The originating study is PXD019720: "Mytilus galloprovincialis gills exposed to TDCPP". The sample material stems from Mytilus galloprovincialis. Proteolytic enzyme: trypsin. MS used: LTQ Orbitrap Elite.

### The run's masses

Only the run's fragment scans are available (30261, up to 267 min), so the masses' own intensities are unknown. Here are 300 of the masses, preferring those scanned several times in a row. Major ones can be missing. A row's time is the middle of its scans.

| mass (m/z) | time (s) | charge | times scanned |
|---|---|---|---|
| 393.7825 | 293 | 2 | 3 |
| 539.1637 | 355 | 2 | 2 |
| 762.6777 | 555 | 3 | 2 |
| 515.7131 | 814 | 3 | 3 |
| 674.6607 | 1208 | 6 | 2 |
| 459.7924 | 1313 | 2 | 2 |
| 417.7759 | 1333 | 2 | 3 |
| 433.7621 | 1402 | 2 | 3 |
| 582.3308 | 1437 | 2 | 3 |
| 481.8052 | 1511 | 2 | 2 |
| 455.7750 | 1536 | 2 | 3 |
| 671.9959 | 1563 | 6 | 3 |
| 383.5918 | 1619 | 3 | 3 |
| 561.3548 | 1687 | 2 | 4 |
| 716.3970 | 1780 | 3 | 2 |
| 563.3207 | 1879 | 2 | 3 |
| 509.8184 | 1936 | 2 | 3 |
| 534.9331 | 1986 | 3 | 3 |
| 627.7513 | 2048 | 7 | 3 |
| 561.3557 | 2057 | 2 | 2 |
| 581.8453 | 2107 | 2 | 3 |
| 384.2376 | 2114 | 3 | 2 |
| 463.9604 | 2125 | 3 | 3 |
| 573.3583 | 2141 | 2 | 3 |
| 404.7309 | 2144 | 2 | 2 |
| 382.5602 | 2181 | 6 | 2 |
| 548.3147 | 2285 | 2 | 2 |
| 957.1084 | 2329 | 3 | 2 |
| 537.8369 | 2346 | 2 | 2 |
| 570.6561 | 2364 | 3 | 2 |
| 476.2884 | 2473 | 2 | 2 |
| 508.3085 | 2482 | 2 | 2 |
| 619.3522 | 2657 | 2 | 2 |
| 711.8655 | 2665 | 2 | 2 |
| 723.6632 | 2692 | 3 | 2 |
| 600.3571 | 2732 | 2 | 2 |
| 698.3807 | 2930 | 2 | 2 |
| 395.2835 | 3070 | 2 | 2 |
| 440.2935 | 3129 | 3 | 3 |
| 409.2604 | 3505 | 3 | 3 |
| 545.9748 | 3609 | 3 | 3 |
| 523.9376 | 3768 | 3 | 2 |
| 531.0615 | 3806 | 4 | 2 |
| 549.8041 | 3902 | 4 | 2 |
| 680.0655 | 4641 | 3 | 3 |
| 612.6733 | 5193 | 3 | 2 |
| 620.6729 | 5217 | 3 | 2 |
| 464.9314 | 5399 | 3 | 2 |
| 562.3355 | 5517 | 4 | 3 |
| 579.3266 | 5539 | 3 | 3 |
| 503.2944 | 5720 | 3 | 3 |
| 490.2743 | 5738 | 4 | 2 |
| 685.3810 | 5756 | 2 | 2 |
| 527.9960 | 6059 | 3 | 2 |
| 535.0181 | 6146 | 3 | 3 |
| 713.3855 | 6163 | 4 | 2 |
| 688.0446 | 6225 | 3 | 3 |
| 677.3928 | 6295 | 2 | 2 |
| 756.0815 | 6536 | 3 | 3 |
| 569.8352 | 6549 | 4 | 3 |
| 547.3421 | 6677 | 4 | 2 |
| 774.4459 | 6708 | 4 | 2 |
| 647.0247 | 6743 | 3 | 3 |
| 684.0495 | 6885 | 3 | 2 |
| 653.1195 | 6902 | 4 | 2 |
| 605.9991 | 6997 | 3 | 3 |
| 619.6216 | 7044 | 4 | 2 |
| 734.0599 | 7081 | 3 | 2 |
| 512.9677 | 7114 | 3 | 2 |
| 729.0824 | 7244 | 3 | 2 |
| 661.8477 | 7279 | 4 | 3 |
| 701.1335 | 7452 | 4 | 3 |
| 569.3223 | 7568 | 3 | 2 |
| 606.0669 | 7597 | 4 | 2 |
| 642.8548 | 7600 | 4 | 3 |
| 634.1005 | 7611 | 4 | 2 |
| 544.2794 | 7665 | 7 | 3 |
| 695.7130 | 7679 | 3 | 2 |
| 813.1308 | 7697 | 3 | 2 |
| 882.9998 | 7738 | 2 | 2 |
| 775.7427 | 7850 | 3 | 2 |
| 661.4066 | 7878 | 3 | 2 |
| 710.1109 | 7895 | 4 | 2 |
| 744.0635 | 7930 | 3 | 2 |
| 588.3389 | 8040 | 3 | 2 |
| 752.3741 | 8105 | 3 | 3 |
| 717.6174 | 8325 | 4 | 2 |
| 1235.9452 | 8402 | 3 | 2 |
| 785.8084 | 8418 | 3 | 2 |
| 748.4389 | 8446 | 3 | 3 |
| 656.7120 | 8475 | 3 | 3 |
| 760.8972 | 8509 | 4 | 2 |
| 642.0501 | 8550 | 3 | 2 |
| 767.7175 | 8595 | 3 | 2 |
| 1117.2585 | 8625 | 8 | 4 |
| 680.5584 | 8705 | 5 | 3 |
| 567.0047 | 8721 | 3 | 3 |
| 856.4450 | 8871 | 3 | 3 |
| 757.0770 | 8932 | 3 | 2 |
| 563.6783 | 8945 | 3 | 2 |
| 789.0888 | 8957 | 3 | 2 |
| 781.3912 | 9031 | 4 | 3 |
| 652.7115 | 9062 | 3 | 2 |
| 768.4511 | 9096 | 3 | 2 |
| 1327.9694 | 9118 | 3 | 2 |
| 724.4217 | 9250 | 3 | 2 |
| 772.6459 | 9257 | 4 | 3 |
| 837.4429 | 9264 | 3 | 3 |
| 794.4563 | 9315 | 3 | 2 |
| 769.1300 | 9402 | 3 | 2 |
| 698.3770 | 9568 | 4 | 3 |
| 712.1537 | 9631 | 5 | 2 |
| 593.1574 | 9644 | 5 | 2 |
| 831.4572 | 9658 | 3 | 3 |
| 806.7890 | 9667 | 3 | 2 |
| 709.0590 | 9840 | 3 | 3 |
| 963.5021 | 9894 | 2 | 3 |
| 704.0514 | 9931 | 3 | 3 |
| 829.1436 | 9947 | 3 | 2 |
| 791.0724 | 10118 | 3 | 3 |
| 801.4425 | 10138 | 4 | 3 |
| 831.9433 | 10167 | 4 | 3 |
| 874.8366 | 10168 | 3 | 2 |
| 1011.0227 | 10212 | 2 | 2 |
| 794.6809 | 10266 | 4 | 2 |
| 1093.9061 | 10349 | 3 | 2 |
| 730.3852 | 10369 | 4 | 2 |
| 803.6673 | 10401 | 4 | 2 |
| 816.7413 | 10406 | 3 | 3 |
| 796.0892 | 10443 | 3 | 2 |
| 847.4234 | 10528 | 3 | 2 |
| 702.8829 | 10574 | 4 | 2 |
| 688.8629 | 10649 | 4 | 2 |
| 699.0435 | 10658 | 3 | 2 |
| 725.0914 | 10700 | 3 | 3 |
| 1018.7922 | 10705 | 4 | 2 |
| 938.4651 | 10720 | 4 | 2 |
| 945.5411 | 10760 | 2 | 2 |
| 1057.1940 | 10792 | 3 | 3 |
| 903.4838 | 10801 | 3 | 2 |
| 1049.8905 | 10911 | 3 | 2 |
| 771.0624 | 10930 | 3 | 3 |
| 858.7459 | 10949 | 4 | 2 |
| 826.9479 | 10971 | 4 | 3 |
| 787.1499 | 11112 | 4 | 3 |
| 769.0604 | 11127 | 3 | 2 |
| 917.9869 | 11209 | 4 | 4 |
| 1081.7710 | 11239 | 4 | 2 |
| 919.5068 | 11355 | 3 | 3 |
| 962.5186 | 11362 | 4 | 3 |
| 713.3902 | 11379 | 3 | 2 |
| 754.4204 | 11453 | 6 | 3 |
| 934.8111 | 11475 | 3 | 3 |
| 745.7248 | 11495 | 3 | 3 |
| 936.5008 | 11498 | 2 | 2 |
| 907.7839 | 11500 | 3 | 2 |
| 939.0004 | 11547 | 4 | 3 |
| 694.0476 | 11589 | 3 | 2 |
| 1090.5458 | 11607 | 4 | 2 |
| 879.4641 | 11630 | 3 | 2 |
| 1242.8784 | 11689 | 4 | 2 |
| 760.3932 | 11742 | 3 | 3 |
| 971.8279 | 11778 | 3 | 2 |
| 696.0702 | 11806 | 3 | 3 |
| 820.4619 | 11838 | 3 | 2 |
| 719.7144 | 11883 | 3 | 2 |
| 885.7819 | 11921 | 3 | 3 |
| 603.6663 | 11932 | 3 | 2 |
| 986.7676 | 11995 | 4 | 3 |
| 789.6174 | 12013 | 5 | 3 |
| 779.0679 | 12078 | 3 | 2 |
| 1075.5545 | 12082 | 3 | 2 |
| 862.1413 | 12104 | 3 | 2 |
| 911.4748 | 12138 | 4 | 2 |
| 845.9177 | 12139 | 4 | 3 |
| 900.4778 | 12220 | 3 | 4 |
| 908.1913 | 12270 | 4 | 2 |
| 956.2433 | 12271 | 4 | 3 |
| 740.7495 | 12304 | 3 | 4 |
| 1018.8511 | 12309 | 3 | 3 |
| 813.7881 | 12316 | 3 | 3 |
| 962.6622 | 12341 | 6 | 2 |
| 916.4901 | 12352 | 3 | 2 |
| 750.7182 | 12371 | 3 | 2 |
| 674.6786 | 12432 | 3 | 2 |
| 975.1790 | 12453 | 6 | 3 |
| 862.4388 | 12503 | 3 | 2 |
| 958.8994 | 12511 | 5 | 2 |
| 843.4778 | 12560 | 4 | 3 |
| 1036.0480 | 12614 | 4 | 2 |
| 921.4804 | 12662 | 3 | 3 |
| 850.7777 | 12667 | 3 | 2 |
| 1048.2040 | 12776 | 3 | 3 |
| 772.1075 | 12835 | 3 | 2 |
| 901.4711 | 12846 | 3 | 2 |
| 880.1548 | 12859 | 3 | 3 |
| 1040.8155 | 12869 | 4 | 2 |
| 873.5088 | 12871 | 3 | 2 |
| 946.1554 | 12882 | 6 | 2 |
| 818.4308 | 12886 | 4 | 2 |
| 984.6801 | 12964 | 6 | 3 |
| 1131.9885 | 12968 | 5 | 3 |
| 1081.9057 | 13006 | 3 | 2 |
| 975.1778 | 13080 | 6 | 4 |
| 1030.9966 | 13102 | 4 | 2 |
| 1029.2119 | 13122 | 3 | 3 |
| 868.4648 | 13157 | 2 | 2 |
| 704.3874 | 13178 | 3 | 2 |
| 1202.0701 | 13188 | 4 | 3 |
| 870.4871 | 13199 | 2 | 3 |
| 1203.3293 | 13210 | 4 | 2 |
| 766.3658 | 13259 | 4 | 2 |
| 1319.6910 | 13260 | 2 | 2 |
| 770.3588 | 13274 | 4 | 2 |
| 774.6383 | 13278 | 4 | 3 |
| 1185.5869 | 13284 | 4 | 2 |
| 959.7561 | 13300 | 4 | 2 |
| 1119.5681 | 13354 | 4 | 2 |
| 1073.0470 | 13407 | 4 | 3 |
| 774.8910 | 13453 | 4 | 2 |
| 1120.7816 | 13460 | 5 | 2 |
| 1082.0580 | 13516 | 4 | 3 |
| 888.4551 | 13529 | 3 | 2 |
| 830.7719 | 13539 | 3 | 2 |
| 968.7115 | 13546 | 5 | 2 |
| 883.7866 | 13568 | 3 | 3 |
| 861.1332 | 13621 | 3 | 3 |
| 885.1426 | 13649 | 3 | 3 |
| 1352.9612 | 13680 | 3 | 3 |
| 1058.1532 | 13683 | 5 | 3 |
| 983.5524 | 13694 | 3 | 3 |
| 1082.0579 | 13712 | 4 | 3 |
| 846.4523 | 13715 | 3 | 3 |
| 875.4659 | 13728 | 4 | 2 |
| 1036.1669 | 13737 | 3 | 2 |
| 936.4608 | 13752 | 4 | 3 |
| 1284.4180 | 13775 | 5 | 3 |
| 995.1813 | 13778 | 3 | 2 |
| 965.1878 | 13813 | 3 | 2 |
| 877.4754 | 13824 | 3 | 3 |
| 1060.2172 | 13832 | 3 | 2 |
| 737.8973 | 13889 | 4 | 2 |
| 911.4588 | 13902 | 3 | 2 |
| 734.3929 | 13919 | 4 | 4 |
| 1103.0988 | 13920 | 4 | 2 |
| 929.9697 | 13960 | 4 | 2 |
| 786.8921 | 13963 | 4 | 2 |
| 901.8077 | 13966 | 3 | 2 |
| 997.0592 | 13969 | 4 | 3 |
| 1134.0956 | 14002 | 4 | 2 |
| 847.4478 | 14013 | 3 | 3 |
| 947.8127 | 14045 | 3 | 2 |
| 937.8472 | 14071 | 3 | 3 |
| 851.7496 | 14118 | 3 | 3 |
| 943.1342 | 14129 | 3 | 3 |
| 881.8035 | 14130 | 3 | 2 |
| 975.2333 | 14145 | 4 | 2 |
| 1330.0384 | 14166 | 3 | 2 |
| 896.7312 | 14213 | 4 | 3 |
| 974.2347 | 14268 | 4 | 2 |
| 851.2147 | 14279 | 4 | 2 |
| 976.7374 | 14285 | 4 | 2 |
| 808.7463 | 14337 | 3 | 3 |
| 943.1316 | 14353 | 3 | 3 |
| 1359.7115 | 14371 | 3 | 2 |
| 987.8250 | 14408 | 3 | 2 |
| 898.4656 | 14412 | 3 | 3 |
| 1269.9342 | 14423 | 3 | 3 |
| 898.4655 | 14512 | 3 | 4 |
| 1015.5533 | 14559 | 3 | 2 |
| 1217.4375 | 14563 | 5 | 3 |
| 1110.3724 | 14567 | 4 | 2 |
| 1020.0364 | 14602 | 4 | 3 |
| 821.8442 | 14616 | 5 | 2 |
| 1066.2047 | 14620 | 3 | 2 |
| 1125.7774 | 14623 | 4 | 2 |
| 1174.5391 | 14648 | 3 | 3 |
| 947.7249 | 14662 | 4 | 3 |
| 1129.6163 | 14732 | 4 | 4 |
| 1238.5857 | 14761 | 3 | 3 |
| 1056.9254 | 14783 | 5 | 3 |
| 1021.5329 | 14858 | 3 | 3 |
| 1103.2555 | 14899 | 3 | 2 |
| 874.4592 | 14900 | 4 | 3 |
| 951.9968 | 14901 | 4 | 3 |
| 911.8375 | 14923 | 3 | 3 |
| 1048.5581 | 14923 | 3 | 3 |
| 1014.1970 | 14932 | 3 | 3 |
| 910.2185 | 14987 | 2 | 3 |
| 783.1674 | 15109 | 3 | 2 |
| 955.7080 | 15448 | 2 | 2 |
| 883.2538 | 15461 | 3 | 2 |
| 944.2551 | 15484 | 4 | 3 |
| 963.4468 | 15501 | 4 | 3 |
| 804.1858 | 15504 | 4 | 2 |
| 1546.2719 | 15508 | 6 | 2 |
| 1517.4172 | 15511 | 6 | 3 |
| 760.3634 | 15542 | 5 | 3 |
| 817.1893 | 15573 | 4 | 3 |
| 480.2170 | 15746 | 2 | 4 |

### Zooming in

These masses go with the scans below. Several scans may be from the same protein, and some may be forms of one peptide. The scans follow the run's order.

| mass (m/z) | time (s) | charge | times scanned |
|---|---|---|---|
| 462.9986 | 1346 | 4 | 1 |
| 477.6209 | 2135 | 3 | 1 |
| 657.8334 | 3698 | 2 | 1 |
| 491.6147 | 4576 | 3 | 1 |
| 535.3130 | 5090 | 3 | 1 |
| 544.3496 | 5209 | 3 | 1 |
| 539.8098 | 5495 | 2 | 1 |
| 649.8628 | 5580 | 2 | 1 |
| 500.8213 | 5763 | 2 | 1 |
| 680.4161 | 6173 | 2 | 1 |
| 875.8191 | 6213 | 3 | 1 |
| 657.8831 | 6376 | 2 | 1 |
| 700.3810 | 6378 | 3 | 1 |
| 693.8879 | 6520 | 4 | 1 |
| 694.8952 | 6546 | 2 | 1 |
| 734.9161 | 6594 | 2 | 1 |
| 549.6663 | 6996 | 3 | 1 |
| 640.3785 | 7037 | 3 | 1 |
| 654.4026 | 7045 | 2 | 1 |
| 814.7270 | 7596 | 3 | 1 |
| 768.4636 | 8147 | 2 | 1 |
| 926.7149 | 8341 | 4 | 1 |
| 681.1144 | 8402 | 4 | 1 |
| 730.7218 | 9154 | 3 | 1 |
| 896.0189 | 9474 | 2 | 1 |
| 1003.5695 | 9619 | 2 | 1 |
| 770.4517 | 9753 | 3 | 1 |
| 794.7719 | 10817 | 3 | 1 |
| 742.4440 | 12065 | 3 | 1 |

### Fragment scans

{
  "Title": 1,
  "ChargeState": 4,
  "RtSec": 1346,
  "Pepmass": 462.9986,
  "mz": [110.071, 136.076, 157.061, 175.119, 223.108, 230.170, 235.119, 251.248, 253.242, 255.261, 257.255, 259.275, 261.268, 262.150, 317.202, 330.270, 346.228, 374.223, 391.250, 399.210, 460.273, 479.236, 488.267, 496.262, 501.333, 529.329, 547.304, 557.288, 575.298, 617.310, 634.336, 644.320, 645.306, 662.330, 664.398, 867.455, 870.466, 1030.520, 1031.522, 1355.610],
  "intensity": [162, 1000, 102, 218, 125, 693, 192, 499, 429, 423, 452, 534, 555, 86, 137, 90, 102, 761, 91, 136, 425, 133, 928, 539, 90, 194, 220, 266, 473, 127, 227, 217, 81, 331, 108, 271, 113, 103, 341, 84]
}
Matches:
  (tmt)-SGNSSYGNK(tmt)PHSR	0.99
Protein: IF rod domain-containing protein (MGAL_10B045472, A0A8B6FYZ0)
Marked peaks:
* 110.071 = imm H
* 136.076 = imm Y
* 175.119 = y1+
* 230.170 = cleaved tag
* 235.119 = int PH
* 262.150 = y2+
* 317.202 = b1+
* 346.228 = a2+
* 374.223 = b2+
* 399.210 = y3+
* 460.273 = a3+
* 479.236 = y4-NH3+
* 488.267 = b3+
* 496.262 = y4+
* 529.329 = int GNK(tmt)
* 547.304 = a4+
* 557.288 = b4-H2O+
* 575.298 = b4+
* 634.336 = a5+
* 644.320 = b5-H2O+
* 645.306 = b5-NH3+
* 662.330 = b5+

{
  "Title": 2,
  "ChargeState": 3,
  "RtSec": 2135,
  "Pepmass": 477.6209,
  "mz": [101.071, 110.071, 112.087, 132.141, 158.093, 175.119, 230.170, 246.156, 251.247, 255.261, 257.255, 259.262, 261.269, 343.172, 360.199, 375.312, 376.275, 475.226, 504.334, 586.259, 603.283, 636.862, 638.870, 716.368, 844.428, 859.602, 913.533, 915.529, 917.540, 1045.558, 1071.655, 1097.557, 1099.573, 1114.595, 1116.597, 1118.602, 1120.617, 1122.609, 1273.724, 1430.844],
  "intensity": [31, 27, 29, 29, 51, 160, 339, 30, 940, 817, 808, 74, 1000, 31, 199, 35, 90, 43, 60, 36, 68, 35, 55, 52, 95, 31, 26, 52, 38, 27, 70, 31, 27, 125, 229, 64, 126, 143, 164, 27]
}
Matches:
  (tmt)-K(tmt)QLQDNAR	0.90
Protein: IF rod domain-containing protein (MGAL_10B045472, A0A8B6FYZ0)
Marked peaks:
* 101.071 = imm Q
* 112.087 = imm R-NH3
* 158.093 = y1-NH3+
* 175.119 = y1+
* 230.170 = cleaved tag
* 246.156 = y2+
* 343.172 = y3-NH3+
* 360.199 = y3+
* 475.226 = y4+
* 586.259 = y5-NH3+
* 603.283 = y5+
* 716.368 = y6+
* 844.428 = y7+
* 1071.655 = b5+
* 1430.844 = prec+

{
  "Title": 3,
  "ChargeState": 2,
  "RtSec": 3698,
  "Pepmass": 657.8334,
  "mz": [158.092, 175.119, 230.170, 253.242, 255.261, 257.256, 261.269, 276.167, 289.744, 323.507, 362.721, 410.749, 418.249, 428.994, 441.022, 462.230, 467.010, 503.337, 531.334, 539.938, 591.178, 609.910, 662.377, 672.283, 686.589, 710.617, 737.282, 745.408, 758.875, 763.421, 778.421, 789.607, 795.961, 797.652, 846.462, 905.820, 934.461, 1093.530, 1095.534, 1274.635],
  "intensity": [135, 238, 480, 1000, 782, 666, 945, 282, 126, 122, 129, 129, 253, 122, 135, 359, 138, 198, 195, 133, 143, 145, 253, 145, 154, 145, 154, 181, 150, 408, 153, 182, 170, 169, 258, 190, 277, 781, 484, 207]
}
Matches:
  (tmt)-STIMTM(ox)ETR	0.99
Protein: IF rod domain-containing protein (MGAL_10B045472, A0A8B6FYZ0)
Marked peaks:
* 158.092 = y1-NH3+
* 175.119 = y1+
* 230.170 = cleaved tag
* 276.167 = y2+
* 418.249 = b2+
* 503.337 = a3+
* 531.334 = b3+
* 662.377 = b4+
* 745.408 = b5-H2O+
* 763.421 = b5+
* 846.462 = b6-CH4SO+
* 934.461 = y8-CH4SO+

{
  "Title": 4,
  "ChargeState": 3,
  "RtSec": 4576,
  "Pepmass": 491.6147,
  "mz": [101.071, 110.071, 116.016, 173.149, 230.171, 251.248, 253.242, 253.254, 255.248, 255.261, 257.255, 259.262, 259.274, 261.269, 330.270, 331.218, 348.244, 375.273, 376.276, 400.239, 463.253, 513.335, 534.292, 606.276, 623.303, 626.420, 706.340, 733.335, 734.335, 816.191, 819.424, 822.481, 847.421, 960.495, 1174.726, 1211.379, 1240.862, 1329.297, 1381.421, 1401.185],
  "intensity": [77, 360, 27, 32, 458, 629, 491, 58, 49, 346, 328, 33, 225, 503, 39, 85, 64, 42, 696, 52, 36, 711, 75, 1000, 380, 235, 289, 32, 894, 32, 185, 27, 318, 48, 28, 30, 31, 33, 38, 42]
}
Matches:
  (tmt)-TC(cam)DQLLHK(tmt)	0.99
Protein: NAD(P) transhydrogenase, mitochondrial (MGAL_10B079845, A0A8B6HSX3)
Marked peaks:
* 101.071 = imm Q
* 110.071 = imm H
* 230.171 = cleaved tag
* 331.218 = b1+
* 376.276 = y1+
* 463.253 = a2+
* 513.335 = y2+
* 606.276 = b3+
* 626.420 = y3+
* 706.340 = a4+
* 734.335 = b4+
* 819.424 = a5+
* 847.421 = b5+
* 960.495 = b6+

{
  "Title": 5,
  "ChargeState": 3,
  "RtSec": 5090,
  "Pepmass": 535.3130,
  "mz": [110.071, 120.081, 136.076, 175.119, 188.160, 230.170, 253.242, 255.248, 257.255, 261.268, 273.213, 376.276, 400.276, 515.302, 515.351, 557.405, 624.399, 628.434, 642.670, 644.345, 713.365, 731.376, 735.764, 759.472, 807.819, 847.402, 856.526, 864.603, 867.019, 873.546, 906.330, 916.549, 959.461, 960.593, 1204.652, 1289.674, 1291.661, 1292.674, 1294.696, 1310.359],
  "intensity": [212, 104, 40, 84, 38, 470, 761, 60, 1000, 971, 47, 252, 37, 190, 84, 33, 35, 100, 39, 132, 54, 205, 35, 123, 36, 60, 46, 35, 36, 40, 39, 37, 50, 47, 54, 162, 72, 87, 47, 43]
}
Matches:
  (tmt)-AVDESPMLRK(tmt)	0.99
Protein: IF rod domain-containing protein (MGAL_10B045472, A0A8B6FYZ0)
Marked peaks:
* 230.170 = cleaved tag
* 273.213 = a1+
* 376.276 = y1+
* 400.276 = b2+
* 515.302 = b3+
* 515.351 = y2-NH3+
* 628.434 = y3-NH3+
* 644.345 = b4+
* 713.365 = b5-H2O+
* 731.376 = b5+
* 759.472 = y4-NH3+
* 856.526 = y5-NH3+
* 873.546 = y5+
* 959.461 = b7+
* 960.593 = y6+
* 1204.652 = y8+

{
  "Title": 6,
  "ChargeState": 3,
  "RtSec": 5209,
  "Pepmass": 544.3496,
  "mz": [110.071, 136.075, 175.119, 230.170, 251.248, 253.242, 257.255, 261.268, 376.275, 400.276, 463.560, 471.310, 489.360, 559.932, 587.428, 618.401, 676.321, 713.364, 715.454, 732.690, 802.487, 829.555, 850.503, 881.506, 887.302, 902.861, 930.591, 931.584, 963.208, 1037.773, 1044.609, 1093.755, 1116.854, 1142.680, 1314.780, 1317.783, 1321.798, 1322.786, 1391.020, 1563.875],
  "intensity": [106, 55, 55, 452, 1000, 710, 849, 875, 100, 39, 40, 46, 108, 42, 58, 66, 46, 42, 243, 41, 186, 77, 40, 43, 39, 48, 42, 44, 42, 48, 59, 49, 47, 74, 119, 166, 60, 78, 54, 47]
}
Matches:
  (tmt)-K(tmt)IESPELK(tmt)	0.99
Protein: Poly [ADP-ribose] polymerase (MGAL_10B032600, A0A8B6CYA7)
Marked peaks:
* 230.170 = cleaved tag
* 376.275 = y1+
* 489.360 = y2+
* 587.428 = b1+
* 618.401 = y3+
* 715.454 = y4+
* 802.487 = y5+
* 829.555 = b3+
* 1044.609 = y7+
* 1142.680 = b6+

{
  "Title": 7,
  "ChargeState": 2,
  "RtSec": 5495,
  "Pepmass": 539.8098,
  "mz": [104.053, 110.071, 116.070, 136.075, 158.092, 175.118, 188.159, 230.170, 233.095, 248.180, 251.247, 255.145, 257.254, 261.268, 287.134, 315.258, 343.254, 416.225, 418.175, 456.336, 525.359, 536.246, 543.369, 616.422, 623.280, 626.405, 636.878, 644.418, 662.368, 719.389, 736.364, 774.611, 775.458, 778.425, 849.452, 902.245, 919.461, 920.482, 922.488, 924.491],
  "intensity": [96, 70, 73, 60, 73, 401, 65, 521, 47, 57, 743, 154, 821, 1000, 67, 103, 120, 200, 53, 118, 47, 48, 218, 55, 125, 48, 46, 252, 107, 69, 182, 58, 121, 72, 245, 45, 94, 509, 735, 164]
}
Matches:
  (tmt)-LISTMER	0.99
Protein: Adducin (MGAL_10B092214, A0A8B6HF54)
Marked peaks:
* 104.053 = imm M
* 158.092 = y1-NH3+
* 175.118 = y1+
* 230.170 = cleaved tag
* 287.134 = y2-NH3+
* 315.258 = a1+
* 343.254 = b1+
* 418.175 = y3-NH3+
* 456.336 = b2+
* 525.359 = b3-H2O+
* 536.246 = y4+
* 543.369 = b3+
* 616.422 = a4+
* 623.280 = y5+
* 626.405 = b4-H2O+
* 644.418 = b4+
* 736.364 = y6+
* 775.458 = b5+

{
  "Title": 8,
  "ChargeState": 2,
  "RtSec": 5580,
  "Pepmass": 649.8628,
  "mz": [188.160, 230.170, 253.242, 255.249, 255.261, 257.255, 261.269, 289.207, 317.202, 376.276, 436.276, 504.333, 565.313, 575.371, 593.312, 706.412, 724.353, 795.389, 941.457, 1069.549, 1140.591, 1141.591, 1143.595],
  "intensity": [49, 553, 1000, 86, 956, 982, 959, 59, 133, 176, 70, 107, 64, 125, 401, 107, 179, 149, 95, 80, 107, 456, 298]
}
Matches:
  (tmt)-SFEMAQK(tmt)	0.99
Protein: 3-hydroxyisobutyrate dehydrogenase (MGAL_10B085375, A0A8B6EHW7)
Marked peaks:
* 230.170 = cleaved tag
* 289.207 = a1+
* 317.202 = b1+
* 376.276 = y1+
* 436.276 = a2+
* 504.333 = y2+
* 565.313 = a3+
* 575.371 = y3+
* 593.312 = b3+
* 706.412 = y4+
* 724.353 = b4+
* 795.389 = b5+

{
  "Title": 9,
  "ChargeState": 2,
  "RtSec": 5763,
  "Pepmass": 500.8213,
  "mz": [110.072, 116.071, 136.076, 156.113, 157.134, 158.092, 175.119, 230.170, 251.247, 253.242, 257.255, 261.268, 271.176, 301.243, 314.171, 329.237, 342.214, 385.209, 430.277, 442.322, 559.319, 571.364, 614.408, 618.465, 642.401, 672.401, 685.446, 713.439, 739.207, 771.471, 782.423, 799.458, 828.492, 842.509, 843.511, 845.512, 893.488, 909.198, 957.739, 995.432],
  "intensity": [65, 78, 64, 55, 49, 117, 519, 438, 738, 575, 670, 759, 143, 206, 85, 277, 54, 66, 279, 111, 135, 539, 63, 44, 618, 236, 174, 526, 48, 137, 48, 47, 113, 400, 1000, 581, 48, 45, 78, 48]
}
Matches:
  (tmt)-VIEAALR	0.99
Protein: Poly [ADP-ribose] polymerase (MGAL_10B032600, A0A8B6CYA7)
Marked peaks:
* 158.092 = y1-NH3+
* 175.119 = y1+
* 230.170 = cleaved tag
* 271.176 = y2-NH3+
* 301.243 = a1+
* 314.171 = int IEA
* 329.237 = b1+
* 342.214 = y3-NH3+
* 385.209 = int IEAA
* 430.277 = y4+
* 442.322 = b2+
* 559.319 = y5+
* 571.364 = b3+
* 614.408 = a4+
* 642.401 = b4+
* 672.401 = y6+
* 685.446 = a5+
* 713.439 = b5+

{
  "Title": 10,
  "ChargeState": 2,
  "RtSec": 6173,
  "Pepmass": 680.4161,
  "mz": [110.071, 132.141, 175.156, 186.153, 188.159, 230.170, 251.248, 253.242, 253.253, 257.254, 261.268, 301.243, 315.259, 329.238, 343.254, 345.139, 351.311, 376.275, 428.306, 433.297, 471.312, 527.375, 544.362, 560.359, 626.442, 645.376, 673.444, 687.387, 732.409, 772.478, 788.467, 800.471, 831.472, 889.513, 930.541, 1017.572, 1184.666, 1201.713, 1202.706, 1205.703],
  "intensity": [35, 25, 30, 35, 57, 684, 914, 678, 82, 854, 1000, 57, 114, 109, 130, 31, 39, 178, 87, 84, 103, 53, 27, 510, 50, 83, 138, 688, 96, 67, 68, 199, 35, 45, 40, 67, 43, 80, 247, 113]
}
Matches:
  (tmt)-LQTDIPSK(tmt)	0.99
Protein: Poly [ADP-ribose] polymerase (MGAL_10B032600, A0A8B6CYA7)
Marked peaks:
* 230.170 = cleaved tag
* 315.259 = a1+
* 343.254 = b1+
* 345.139 = int QTD
* 376.275 = y1+
* 471.312 = b2+
* 544.362 = a3+
* 560.359 = y3+
* 673.444 = y4+
* 687.387 = b4+
* 772.478 = a5+
* 788.467 = y5+
* 800.471 = b5+
* 889.513 = y6+
* 1017.572 = y7+

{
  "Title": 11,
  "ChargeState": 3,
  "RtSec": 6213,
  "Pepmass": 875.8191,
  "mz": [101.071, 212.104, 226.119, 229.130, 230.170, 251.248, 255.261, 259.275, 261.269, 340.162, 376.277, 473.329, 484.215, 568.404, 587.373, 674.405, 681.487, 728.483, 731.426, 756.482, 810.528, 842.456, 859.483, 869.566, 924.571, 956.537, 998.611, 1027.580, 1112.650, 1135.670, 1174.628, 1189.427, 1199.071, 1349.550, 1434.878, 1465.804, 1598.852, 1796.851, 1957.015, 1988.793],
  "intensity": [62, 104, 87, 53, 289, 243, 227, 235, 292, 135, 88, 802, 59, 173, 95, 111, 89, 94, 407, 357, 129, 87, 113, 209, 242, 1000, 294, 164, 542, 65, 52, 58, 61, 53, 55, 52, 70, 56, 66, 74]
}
Matches:
  STPIK(tmt)IENPNQFAPQGSNPK(tmt)	0.99
Protein: Adducin (MGAL_10B092214, A0A8B6HF54)
Marked peaks:
* 101.071 = imm Q
* 212.104 = int NP
* 226.119 = int PQ
* 230.170 = cleaved tag
* 340.162 = int PNQ
* 376.277 = y1+
* 473.329 = y2+
* 484.215 = int PQGSN
* 568.404 = int PIK(tmt)
* 587.373 = y3+
* 674.405 = y4+
* 681.487 = int PIK(tmt)I
* 728.483 = a5+
* 731.426 = y5+
* 756.482 = b5+
* 810.528 = int PIK(tmt)IE
* 842.456 = y6-NH3+
* 859.483 = y6+
* 869.566 = b6+
* 924.571 = int PIK(tmt)IEN
* 956.537 = y7+
* 998.611 = b7+
* 1027.580 = y8+
* 1112.650 = b8+

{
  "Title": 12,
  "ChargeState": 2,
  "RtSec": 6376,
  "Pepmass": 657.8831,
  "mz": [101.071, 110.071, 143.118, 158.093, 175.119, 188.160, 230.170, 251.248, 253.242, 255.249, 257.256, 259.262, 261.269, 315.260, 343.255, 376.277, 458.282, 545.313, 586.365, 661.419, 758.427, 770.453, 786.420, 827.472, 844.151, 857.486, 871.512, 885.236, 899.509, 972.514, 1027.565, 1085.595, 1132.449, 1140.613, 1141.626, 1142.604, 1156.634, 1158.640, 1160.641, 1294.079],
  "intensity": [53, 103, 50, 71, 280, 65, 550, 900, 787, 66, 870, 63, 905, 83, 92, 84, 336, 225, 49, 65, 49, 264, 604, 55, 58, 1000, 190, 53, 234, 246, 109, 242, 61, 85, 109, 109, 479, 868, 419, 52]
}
Matches:
  (tmt)-LDSPSGIQIR	0.99
Protein: Dynein heavy chain tail domain-containing protein (MGAL_10B018275, A0A8B6FLH4)
Marked peaks:
* 101.071 = imm Q
* 158.093 = y1-NH3+
* 175.119 = y1+
* 230.170 = cleaved tag
* 315.260 = a1+
* 343.255 = b1+
* 458.282 = b2+
* 545.313 = b3+
* 586.365 = y5+
* 758.427 = a6+
* 770.453 = y7+
* 786.420 = b6+
* 857.486 = y8+
* 871.512 = a7+
* 899.509 = b7+
* 972.514 = y9+
* 1027.565 = b8+

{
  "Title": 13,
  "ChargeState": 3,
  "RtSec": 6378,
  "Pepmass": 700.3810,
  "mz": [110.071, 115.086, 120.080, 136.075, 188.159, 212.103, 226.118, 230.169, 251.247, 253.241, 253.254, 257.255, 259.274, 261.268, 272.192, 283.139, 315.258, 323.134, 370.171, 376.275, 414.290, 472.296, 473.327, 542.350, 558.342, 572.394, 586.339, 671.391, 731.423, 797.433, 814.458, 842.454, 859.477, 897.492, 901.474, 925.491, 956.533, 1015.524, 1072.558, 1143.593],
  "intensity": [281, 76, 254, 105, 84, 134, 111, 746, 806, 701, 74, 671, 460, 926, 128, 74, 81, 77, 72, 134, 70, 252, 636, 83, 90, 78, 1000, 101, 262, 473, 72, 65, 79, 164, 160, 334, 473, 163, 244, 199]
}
Relative to scan 11, this peptide measures about 526.31 Da lighter. The peaks in common include scan 11's y1+, y2+, y5+, y6+ and y7+. Moved by the same mass: that scan's b7+ to 472.296 (b2+ here), b8+ to 586.339 (b3+ here).
Matches:
  (tmt)-IENPNQFAPQGSNPK(tmt)	0.99
Protein: Adducin (MGAL_10B092214, A0A8B6HF54)
Marked peaks:
* 120.080 = imm F
* 212.103 = int NP
* 226.118 = int PQ
* 230.169 = cleaved tag
* 283.139 = int PQG
* 315.258 = a1+
* 370.171 = int PQGS
* 376.275 = y1+
* 472.296 = b2+
* 473.327 = y2+
* 558.342 = a3+
* 586.339 = b3+
* 731.423 = y5+
* 797.433 = b5+
* 842.454 = y6-NH3+
* 859.477 = y6+
* 897.492 = a6+
* 925.491 = b6+
* 956.533 = y7+
* 1072.558 = b7+
* 1143.593 = b8+

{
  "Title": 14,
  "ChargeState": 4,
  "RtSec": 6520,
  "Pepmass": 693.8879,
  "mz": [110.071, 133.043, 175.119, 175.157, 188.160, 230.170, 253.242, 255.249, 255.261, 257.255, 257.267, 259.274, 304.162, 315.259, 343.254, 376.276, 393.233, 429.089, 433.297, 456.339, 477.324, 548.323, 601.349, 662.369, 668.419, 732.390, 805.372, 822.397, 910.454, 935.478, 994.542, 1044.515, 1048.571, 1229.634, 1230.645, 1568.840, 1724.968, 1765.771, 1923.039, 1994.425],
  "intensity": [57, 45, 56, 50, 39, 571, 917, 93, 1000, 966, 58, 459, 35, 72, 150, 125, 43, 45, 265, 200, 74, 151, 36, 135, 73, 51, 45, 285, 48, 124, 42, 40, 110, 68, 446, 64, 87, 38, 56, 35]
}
Matches:
  (tmt)-LIPDRGQDK(tmt)QDIIC(cam)NDGK(tmt)	0.99
Protein: Uncharacterized protein (MGAL_10B089317, A0A8B6GUJ5)
Marked peaks:
* 133.043 = imm C(cam)
* 230.170 = cleaved tag
* 315.259 = a1+
* 343.254 = b1+
* 376.276 = y1+
* 433.297 = y2+
* 456.339 = b2+
* 548.323 = y3+
* 601.349 = int QDK(tmt)
* 662.369 = y4+
* 668.419 = b4+
* 805.372 = y5-NH3+
* 822.397 = y5+
* 935.478 = y6+
* 1048.571 = y7+
* 1724.968 = b11+

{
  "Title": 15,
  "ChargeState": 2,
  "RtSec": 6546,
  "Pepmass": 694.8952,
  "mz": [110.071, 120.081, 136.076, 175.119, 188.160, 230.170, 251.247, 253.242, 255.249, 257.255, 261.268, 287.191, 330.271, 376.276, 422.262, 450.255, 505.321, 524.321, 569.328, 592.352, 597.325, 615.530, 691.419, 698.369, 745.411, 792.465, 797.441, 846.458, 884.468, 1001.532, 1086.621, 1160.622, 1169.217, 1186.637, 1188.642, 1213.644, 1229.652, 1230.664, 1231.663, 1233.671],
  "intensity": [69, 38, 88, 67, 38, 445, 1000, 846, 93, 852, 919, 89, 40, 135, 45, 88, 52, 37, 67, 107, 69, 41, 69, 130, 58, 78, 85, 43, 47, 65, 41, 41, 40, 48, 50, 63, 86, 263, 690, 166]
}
Matches:
  (tmt)-GYFTVSEK(tmt)	0.99
Protein: Gelsolin-like domain-containing protein (MGAL_10B082177, A0A8B6C999)
Marked peaks:
* 120.081 = imm F
* 136.076 = imm Y
* 230.170 = cleaved tag
* 287.191 = b1+
* 376.276 = y1+
* 422.262 = a2+
* 450.255 = b2+
* 505.321 = y2+
* 569.328 = a3+
* 592.352 = y3+
* 597.325 = b3+
* 691.419 = y4+
* 698.369 = b4+
* 792.465 = y5+
* 797.441 = b5+
* 884.468 = b6+

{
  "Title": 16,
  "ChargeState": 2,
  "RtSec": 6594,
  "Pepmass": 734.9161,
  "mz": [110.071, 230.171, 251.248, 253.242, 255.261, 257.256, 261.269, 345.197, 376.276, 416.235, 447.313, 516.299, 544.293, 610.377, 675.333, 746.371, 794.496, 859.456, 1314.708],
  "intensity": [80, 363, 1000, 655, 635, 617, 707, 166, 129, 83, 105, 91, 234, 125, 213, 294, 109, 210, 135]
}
Matches:
  (tmt)-DAQMALYAK(tmt)	0.99
Protein: NAD(P) transhydrogenase, mitochondrial (MGAL_10B079845, A0A8B6HSX3)
Marked peaks:
* 230.171 = cleaved tag
* 345.197 = b1+
* 376.276 = y1+
* 416.235 = b2+
* 447.313 = y2+
* 516.299 = a3+
* 544.293 = b3+
* 610.377 = y3+
* 675.333 = b4+
* 746.371 = b5+
* 794.496 = y5+
* 859.456 = b6+

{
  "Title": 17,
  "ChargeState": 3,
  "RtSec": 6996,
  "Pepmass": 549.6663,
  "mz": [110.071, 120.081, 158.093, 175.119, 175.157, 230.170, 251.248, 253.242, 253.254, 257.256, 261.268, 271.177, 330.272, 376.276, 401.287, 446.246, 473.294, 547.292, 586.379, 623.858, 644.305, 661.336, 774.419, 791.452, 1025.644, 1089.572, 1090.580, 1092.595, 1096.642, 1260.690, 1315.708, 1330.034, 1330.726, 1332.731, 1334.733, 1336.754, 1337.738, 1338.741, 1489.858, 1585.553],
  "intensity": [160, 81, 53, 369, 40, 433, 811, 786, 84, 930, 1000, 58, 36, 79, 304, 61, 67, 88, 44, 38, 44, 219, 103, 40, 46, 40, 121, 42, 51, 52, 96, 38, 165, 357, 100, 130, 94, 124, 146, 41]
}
Matches:
  (tmt)-SETNIK(tmt)DLLR	0.99
Protein: IF rod domain-containing protein (MGAL_10B045472, A0A8B6FYZ0)
Marked peaks:
* 158.093 = y1-NH3+
* 175.119 = y1+
* 230.170 = cleaved tag
* 271.177 = y2-NH3+
* 401.287 = y3+
* 446.246 = b2+
* 547.292 = b3+
* 623.858 = b7++
* 644.305 = b4-NH3+
* 661.336 = b4+
* 774.419 = b5+

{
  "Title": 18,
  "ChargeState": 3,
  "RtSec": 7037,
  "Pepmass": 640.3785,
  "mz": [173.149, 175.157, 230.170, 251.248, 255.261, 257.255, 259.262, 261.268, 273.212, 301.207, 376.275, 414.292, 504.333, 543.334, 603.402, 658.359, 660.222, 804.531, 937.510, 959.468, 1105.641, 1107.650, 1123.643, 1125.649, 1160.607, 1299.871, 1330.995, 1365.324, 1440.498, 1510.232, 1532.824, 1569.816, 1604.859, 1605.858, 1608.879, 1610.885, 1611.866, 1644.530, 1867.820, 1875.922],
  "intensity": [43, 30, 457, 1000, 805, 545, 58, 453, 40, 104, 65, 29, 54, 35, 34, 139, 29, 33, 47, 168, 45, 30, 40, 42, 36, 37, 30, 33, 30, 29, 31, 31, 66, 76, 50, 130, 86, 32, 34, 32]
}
Matches:
  (tmt)-ALEDWDK(tmt)VQK(tmt)	0.90
Protein: Tetraspanin (MGAL_10B055088, A0A8B6C4U4)
Marked peaks:
* 230.170 = cleaved tag
* 273.212 = a1+
* 301.207 = b1+
* 376.275 = y1+
* 414.292 = b2+
* 504.333 = y2+
* 543.334 = b3+
* 603.402 = y3+
* 658.359 = b4+
* 959.468 = b6+

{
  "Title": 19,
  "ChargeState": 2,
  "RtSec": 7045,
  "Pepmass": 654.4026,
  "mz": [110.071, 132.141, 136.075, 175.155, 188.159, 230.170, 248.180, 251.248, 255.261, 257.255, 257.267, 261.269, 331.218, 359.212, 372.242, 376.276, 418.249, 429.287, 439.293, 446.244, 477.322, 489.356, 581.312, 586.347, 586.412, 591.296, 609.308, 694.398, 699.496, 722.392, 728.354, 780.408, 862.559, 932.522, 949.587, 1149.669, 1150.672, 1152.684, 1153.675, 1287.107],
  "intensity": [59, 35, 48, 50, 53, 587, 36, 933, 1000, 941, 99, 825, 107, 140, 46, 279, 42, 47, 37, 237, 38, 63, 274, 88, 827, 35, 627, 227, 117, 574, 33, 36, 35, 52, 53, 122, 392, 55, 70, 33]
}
Matches:
  (tmt)-ESYIPLK(tmt)	0.95
Protein: IF rod domain-containing protein (MGAL_10B045472, A0A8B6FYZ0)
Marked peaks:
* 136.075 = imm Y
* 230.170 = cleaved tag
* 331.218 = a1+
* 359.212 = b1+
* 376.276 = y1+
* 418.249 = a2+
* 446.244 = b2+
* 489.356 = y2+
* 581.312 = a3+
* 586.412 = y3+
* 591.296 = b3-H2O+
* 609.308 = b3+
* 694.398 = a4+
* 699.496 = y4+
* 722.392 = b4+
* 862.559 = y5+
* 932.522 = b6+
* 949.587 = y6+

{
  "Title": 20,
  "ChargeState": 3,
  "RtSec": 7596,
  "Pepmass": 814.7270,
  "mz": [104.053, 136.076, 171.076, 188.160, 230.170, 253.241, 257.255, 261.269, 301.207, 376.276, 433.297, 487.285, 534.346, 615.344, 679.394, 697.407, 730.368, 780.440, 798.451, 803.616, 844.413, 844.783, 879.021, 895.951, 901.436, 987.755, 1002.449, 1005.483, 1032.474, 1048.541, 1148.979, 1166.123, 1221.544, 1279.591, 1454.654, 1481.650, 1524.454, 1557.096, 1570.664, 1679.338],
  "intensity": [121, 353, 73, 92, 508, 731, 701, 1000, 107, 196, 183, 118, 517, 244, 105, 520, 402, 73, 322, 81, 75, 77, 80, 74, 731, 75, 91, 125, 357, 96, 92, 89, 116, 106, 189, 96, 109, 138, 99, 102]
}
Matches:
  (tmt)-AWQN(deam)GGGMTSSSSYTYTGK(tmt)	0.99
Protein: IF rod domain-containing protein (MGAL_10B045472, A0A8B6FYZ0)
Marked peaks:
* 104.053 = imm M
* 136.076 = imm Y
* 230.170 = cleaved tag
* 301.207 = b1+
* 376.276 = y1+
* 433.297 = y2+
* 487.285 = b2+
* 534.346 = y3+
* 615.344 = b3+
* 679.394 = y4-H2O+
* 697.407 = y4+
* 730.368 = b4+
* 780.440 = y5-H2O+
* 798.451 = y5+
* 844.413 = b6+
* 901.436 = b7+
* 1032.474 = b8+
* 1048.541 = y7+
* 1481.650 = b13+

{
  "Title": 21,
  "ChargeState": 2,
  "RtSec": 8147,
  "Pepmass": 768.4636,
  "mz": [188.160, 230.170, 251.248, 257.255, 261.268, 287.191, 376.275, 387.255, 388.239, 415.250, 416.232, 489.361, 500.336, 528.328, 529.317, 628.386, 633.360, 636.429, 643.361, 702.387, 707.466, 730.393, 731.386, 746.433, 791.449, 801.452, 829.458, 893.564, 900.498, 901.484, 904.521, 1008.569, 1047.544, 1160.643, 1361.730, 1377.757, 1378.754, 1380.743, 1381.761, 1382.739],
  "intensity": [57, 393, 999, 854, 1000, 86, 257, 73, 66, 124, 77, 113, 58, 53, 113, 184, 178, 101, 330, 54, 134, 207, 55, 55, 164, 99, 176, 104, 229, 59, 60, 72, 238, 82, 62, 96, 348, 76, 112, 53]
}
Matches:
  (tmt)-GQIDSVAFIK(tmt)	0.99
Protein: IF rod domain-containing protein (MGAL_10B045472, A0A8B6FYZ0)
Marked peaks:
* 230.170 = cleaved tag
* 287.191 = b1+
* 376.275 = y1+
* 387.255 = a2+
* 415.250 = b2+
* 489.361 = y2+
* 500.336 = a3+
* 528.328 = b3+
* 636.429 = y3+
* 643.361 = b4+
* 707.466 = y4+
* 730.393 = b5+
* 829.458 = b6+
* 893.564 = y6+
* 900.498 = b7+
* 1160.643 = b9+

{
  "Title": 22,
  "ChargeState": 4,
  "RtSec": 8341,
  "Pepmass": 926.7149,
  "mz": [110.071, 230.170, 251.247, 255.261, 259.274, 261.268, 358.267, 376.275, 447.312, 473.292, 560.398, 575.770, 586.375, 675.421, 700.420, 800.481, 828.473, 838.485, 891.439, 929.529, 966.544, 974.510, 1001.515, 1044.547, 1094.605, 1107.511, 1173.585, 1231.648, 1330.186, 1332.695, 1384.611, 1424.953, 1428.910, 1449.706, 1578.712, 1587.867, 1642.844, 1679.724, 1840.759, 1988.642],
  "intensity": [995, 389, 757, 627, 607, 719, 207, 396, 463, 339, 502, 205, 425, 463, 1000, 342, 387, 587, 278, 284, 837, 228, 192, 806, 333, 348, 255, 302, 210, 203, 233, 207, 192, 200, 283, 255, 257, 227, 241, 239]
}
Matches:
  (tmt)-GVSLNQTDEN(deam)GC(cam)TPLHYAALTHQQYDLAK(tmt)	0.90
Protein: Poly [ADP-ribose] polymerase (MGAL_10B032600, A0A8B6CYA7)
Marked peaks:
* 110.071 = imm H
* 230.170 = cleaved tag
* 358.267 = a2+
* 376.275 = y1+
* 447.312 = y2+
* 473.292 = b3+
* 560.398 = y3+
* 586.375 = b4+
* 675.421 = y4+
* 700.420 = b5+
* 800.481 = a6+
* 828.473 = b6+
* 838.485 = y5+
* 929.529 = b7+
* 966.544 = y6+
* 1044.547 = b8+
* 1094.605 = y7+
* 1173.585 = b9+
* 1231.648 = y8+
* 1332.695 = y9+
* 1587.867 = y12+

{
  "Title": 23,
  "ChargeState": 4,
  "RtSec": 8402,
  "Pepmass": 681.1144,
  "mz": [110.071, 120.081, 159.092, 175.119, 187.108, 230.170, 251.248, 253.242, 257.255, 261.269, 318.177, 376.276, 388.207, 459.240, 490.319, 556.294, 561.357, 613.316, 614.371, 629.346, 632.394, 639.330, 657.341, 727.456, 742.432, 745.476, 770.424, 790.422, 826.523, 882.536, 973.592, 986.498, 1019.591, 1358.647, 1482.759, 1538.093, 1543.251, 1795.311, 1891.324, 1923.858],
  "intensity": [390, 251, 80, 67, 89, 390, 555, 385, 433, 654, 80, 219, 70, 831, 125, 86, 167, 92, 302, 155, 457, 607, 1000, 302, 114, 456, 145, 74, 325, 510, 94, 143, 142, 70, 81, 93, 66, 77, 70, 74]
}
Matches:
  (tmt)-GGDPTITDVN(deam)GFNALHHLAANK(tmt)	0.75
  (tmt)-GGDPTITDVNGFN(deam)ALHHLAANK(tmt)	0.15
Protein: Poly [ADP-ribose] polymerase (MGAL_10B032600, A0A8B6CYA7)
Marked peaks (best match):
* 110.071 = imm H
* 120.081 = imm F
* 230.170 = cleaved tag
* 376.276 = y1+
* 388.207 = int LHH
* 459.240 = b3+
* 490.319 = y2+
* 556.294 = b4+
* 561.357 = y3+
* 629.346 = a5+
* 632.394 = y4+
* 639.330 = b5-H2O+
* 657.341 = b5+
* 742.432 = a6+
* 745.476 = y5+
* 770.424 = b6+
* 882.536 = y6+
* 986.498 = b8+
* 1019.591 = y7+

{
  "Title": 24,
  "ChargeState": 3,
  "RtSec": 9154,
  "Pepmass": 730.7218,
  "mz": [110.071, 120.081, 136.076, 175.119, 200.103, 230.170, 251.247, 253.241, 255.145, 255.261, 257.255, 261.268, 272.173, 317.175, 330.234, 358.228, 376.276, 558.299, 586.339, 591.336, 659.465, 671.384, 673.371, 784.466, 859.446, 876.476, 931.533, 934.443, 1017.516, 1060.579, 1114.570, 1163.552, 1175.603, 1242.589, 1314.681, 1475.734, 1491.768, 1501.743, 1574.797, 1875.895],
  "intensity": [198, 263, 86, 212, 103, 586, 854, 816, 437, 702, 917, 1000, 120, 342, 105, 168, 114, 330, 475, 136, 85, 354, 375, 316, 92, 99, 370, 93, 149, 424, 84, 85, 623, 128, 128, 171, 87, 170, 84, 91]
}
Matches:
  (tmt)-QLDSWRDEFLIQASPR	0.99
Protein: Ras-related protein Rab-7A (MGAL_10B050354, A0A8B6GX49)
Marked peaks:
* 120.081 = imm F
* 175.119 = y1+
* 200.103 = int QA
* 230.170 = cleaved tag
* 255.145 = y2-NH3+
* 272.173 = y2+
* 330.234 = a1+
* 358.228 = b1+
* 558.299 = y5+
* 586.339 = b3+
* 671.384 = y6+
* 673.371 = b4+
* 784.466 = y7+
* 859.446 = b5+
* 931.533 = y8+
* 1060.579 = y9+
* 1175.603 = y10+
* 1242.589 = b8-NH3+
* 1314.681 = y11-NH3+

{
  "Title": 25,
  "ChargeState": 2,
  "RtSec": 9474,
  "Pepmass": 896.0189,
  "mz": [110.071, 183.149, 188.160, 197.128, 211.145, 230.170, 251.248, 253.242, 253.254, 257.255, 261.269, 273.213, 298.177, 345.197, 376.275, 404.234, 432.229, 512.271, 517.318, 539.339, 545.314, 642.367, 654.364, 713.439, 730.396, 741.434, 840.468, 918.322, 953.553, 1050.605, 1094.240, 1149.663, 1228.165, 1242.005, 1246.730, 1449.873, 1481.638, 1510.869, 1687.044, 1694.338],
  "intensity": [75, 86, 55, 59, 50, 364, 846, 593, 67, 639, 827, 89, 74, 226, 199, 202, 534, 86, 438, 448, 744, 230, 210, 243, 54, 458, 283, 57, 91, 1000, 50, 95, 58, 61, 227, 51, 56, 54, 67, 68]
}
Matches:
  (tmt)-DSLPVPLSVDYK(tmt)	0.99
Protein: Poly [ADP-ribose] polymerase (MGAL_10B032600, A0A8B6CYA7)
Marked peaks:
* 183.149 = int LP-CO
* 197.128 = int PV
* 211.145 = int LP
* 230.170 = cleaved tag
* 298.177 = int SLP
* 345.197 = b1+
* 376.275 = y1+
* 404.234 = a2+
* 432.229 = b2+
* 512.271 = int PLSVD
* 517.318 = a3+
* 539.339 = y2+
* 545.314 = b3+
* 642.367 = b4+
* 654.364 = y3+
* 713.439 = a5+
* 741.434 = b5+
* 840.468 = y5+
* 953.553 = y6+
* 1050.605 = y7+
* 1149.663 = y8+
* 1246.730 = y9+

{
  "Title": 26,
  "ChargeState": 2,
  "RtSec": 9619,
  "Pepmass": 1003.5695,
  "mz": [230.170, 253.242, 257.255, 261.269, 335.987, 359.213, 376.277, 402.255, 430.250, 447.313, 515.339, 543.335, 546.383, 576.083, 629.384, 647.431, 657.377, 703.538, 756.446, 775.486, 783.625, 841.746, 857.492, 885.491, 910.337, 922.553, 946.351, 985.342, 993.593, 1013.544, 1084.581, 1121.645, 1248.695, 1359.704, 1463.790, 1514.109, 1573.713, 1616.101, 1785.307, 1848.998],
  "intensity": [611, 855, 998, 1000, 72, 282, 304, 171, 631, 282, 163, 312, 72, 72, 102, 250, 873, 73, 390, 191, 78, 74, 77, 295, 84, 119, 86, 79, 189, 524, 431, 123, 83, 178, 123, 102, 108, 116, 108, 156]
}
Matches:
  (tmt)-EAINVEQAFQTVAK(tmt)	0.99
Protein: Ras-related protein Rab-7A (MGAL_10B050354, A0A8B6GX49)
Marked peaks:
* 230.170 = cleaved tag
* 359.213 = b1+
* 376.277 = y1+
* 402.255 = a2+
* 430.250 = b2+
* 447.313 = y2+
* 515.339 = a3+
* 543.335 = b3+
* 546.383 = y3+
* 629.384 = a4+
* 647.431 = y4+
* 657.377 = b4+
* 756.446 = b5+
* 775.486 = y5+
* 857.492 = a6+
* 885.491 = b6+
* 922.553 = y6+
* 993.593 = y7+
* 1013.544 = b7+
* 1084.581 = b8+
* 1121.645 = y8+
* 1359.704 = b10+
* 1463.790 = y11+

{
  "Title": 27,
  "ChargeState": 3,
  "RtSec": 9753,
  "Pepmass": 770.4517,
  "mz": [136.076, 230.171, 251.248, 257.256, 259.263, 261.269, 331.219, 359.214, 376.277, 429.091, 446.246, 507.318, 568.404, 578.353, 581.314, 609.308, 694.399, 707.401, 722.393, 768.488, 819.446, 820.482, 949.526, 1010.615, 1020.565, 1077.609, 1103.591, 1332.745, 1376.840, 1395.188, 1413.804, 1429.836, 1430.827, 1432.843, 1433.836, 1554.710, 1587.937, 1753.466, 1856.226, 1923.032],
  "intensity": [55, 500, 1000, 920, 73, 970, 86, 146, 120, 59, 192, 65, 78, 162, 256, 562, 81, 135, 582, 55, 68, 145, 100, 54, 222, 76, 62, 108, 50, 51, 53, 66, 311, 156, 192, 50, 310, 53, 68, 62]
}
Relative to scan 19, this peptide measures about 1001.54 Da heavier. Recurring here: that scan's b1+, b2+, b3+, b4+ and y1+.
Matches:
  (tmt)-ESYIPLK(tmt)AEIEAMK(tmt)	0.99
Protein: IF rod domain-containing protein (MGAL_10B045472, A0A8B6FYZ0)
Marked peaks:
* 136.076 = imm Y
* 230.171 = cleaved tag
* 331.219 = a1+
* 359.214 = b1+
* 376.277 = y1+
* 446.246 = b2+
* 507.318 = y2+
* 568.404 = int PLK(tmt)
* 578.353 = y3+
* 581.314 = a3+
* 609.308 = b3+
* 694.399 = a4+
* 707.401 = y4+
* 722.393 = b4+
* 768.488 = int PLK(tmt)AE
* 819.446 = b5+
* 820.482 = y5+
* 949.526 = y6+
* 1020.565 = y7+

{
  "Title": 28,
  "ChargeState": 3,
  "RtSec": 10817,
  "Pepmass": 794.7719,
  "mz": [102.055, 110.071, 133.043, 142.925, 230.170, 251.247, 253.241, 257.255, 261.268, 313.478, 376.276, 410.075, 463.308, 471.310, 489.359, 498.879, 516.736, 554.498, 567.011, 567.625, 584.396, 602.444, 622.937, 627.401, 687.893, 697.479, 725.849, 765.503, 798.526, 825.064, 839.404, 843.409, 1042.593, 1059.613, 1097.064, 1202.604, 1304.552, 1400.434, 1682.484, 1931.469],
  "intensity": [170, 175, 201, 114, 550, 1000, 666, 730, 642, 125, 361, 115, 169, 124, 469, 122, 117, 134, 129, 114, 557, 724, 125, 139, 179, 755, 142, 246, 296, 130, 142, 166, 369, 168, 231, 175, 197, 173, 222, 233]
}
Matches:
  (tmt)-IQLLTEDC(cam)AESQYILK(tmt)	0.99
Protein: Poly [ADP-ribose] polymerase (MGAL_10B032600, A0A8B6CYA7)
Marked peaks:
* 102.055 = imm E
* 133.043 = imm C(cam)
* 230.170 = cleaved tag
* 376.276 = y1+
* 471.310 = b2+
* 489.359 = y2+
* 584.396 = b3+
* 602.444 = y3+
* 697.479 = b4+
* 765.503 = y4+
* 798.526 = b5+
* 843.409 = y12++
* 1042.593 = b7+

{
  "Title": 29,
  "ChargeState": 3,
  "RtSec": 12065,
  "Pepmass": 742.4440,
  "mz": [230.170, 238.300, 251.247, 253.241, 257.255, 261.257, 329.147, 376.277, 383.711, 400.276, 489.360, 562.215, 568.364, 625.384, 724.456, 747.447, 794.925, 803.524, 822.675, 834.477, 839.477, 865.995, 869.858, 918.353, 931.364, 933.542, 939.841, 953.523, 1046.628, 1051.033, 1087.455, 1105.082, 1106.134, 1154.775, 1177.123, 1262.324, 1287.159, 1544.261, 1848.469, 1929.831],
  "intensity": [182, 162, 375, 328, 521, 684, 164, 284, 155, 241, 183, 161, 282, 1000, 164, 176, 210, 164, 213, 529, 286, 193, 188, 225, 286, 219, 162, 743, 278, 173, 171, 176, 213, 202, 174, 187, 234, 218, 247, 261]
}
Matches:
  (tmt)-AVPAGVDNLILVSEEIK(tmt)	0.99
Protein: Adducin (MGAL_10B092214, A0A8B6HF54)
Marked peaks:
* 230.170 = cleaved tag
* 329.147 = int VDN
* 376.277 = y1+
* 400.276 = b2+
* 489.360 = y2+
* 568.364 = b4+
* 625.384 = b5+
* 724.456 = b6+
* 747.447 = y4+
* 834.477 = y5+
* 839.477 = b7+
* 933.542 = y6+
* 953.523 = b8+
* 1046.628 = y7+

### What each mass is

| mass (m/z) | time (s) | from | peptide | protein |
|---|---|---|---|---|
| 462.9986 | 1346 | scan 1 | (tmt)-SGNSSYGNK(tmt)PHSR | IF rod domain-containing protein (A0A8B6FYZ0) |
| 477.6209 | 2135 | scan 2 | (tmt)-K(tmt)QLQDNAR | IF rod domain-containing protein (A0A8B6FYZ0) |
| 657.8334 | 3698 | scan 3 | (tmt)-STIMTM(ox)ETR | IF rod domain-containing protein (A0A8B6FYZ0) |
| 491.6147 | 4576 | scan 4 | (tmt)-TC(cam)DQLLHK(tmt) | NAD(P) transhydrogenase, mitochondrial (A0A8B6HSX3) |
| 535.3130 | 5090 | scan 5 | (tmt)-AVDESPMLRK(tmt) | IF rod domain-containing protein (A0A8B6FYZ0) |
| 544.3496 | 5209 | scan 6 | (tmt)-K(tmt)IESPELK(tmt) | Poly [ADP-ribose] polymerase (A0A8B6CYA7) |
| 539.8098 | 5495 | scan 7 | (tmt)-LISTMER | Adducin (A0A8B6HF54) |
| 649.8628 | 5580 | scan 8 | (tmt)-SFEMAQK(tmt) | 3-hydroxyisobutyrate dehydrogenase (A0A8B6EHW7) |
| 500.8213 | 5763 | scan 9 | (tmt)-VIEAALR | Poly [ADP-ribose] polymerase (A0A8B6CYA7) |
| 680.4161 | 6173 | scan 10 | (tmt)-LQTDIPSK(tmt) | Poly [ADP-ribose] polymerase (A0A8B6CYA7) |
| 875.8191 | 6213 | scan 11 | STPIK(tmt)IENPNQFAPQGSNPK(tmt) | Adducin (A0A8B6HF54) |
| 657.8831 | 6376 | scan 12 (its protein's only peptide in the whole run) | (tmt)-LDSPSGIQIR | Dynein heavy chain tail domain-containing protein (A0A8B6FLH4) (rests on one peptide) |
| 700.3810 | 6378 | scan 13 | (tmt)-IENPNQFAPQGSNPK(tmt) | Adducin (A0A8B6HF54) |
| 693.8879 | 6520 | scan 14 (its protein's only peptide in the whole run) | (tmt)-LIPDRGQDK(tmt)QDIIC(cam)NDGK(tmt) | Uncharacterized protein (A0A8B6GUJ5) (rests on one peptide) |
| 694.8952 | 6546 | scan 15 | (tmt)-GYFTVSEK(tmt) | Gelsolin-like domain-containing protein (A0A8B6C999) |
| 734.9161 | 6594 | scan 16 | (tmt)-DAQMALYAK(tmt) | NAD(P) transhydrogenase, mitochondrial (A0A8B6HSX3) |
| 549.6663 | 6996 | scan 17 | (tmt)-SETNIK(tmt)DLLR | IF rod domain-containing protein (A0A8B6FYZ0) |
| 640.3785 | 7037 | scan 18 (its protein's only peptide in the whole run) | (tmt)-ALEDWDK(tmt)VQK(tmt) | Tetraspanin (A0A8B6C4U4) (rests on one peptide) |
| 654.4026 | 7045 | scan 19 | (tmt)-ESYIPLK(tmt) | IF rod domain-containing protein (A0A8B6FYZ0) |
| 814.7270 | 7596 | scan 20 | (tmt)-AWQN(deam)GGGMTSSSSYTYTGK(tmt) | IF rod domain-containing protein (A0A8B6FYZ0) |
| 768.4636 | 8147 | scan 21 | (tmt)-GQIDSVAFIK(tmt) | IF rod domain-containing protein (A0A8B6FYZ0) |
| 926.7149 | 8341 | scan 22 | (tmt)-GVSLNQTDEN(deam)GC(cam)TPLHYAALTHQQYDLAK(tmt) | Poly [ADP-ribose] polymerase (A0A8B6CYA7) |
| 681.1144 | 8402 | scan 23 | (tmt)-GGDPTITDVN(deam)GFNALHHLAANK(tmt) (uncertain) | Poly [ADP-ribose] polymerase (A0A8B6CYA7) |
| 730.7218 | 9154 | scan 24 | (tmt)-QLDSWRDEFLIQASPR | Ras-related protein Rab-7A (A0A8B6GX49) |
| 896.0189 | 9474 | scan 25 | (tmt)-DSLPVPLSVDYK(tmt) | Poly [ADP-ribose] polymerase (A0A8B6CYA7) |
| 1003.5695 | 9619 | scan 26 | (tmt)-EAINVEQAFQTVAK(tmt) | Ras-related protein Rab-7A (A0A8B6GX49) |
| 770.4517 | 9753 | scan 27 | (tmt)-ESYIPLK(tmt)AEIEAMK(tmt) | IF rod domain-containing protein (A0A8B6FYZ0) |
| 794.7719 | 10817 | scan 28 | (tmt)-IQLLTEDC(cam)AESQYILK(tmt) | Poly [ADP-ribose] polymerase (A0A8B6CYA7) |
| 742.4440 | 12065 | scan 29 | (tmt)-AVPAGVDNLILVSEEIK(tmt) | Adducin (A0A8B6HF54) |

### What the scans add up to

- Scans 1, 2, 3, 5, 17, 19, 20, 21 and 27: 9 peptides of IF rod domain-containing protein (MGAL_10B045472, A0A8B6FYZ0). These scans cover residues 15-27, 65-83, 128-137, 162-169, 229-238, 298-306, 313-322 and 440-453 of its 519 residues.
- Scans 4 and 16: 2 peptides of NAD(P) transhydrogenase, mitochondrial (MGAL_10B079845, A0A8B6HSX3). These scans cover residues 290-298 and 1053-1060 of its 1068 residues.
- Scans 6, 9, 10, 22, 23, 25 and 28: 7 peptides of Poly [ADP-ribose] polymerase (MGAL_10B032600, A0A8B6CYA7). These scans cover residues 367-388, 827-834, 989-995, 1056-1084, 1446-1457, 1611-1618 and 1776-1791 of its 1988 residues.
- Scans 7, 11, 13 and 29: 4 peptides of Adducin (MGAL_10B092214, A0A8B6HF54). These scans cover residues 317-333, 477-496 and 822-828 of its 956 residues.
- Scans 24 and 26: 2 peptides of Ras-related protein Rab-7A (MGAL_10B050354, A0A8B6GX49). These scans cover residues 98-113 and 158-171 of its 205 residues.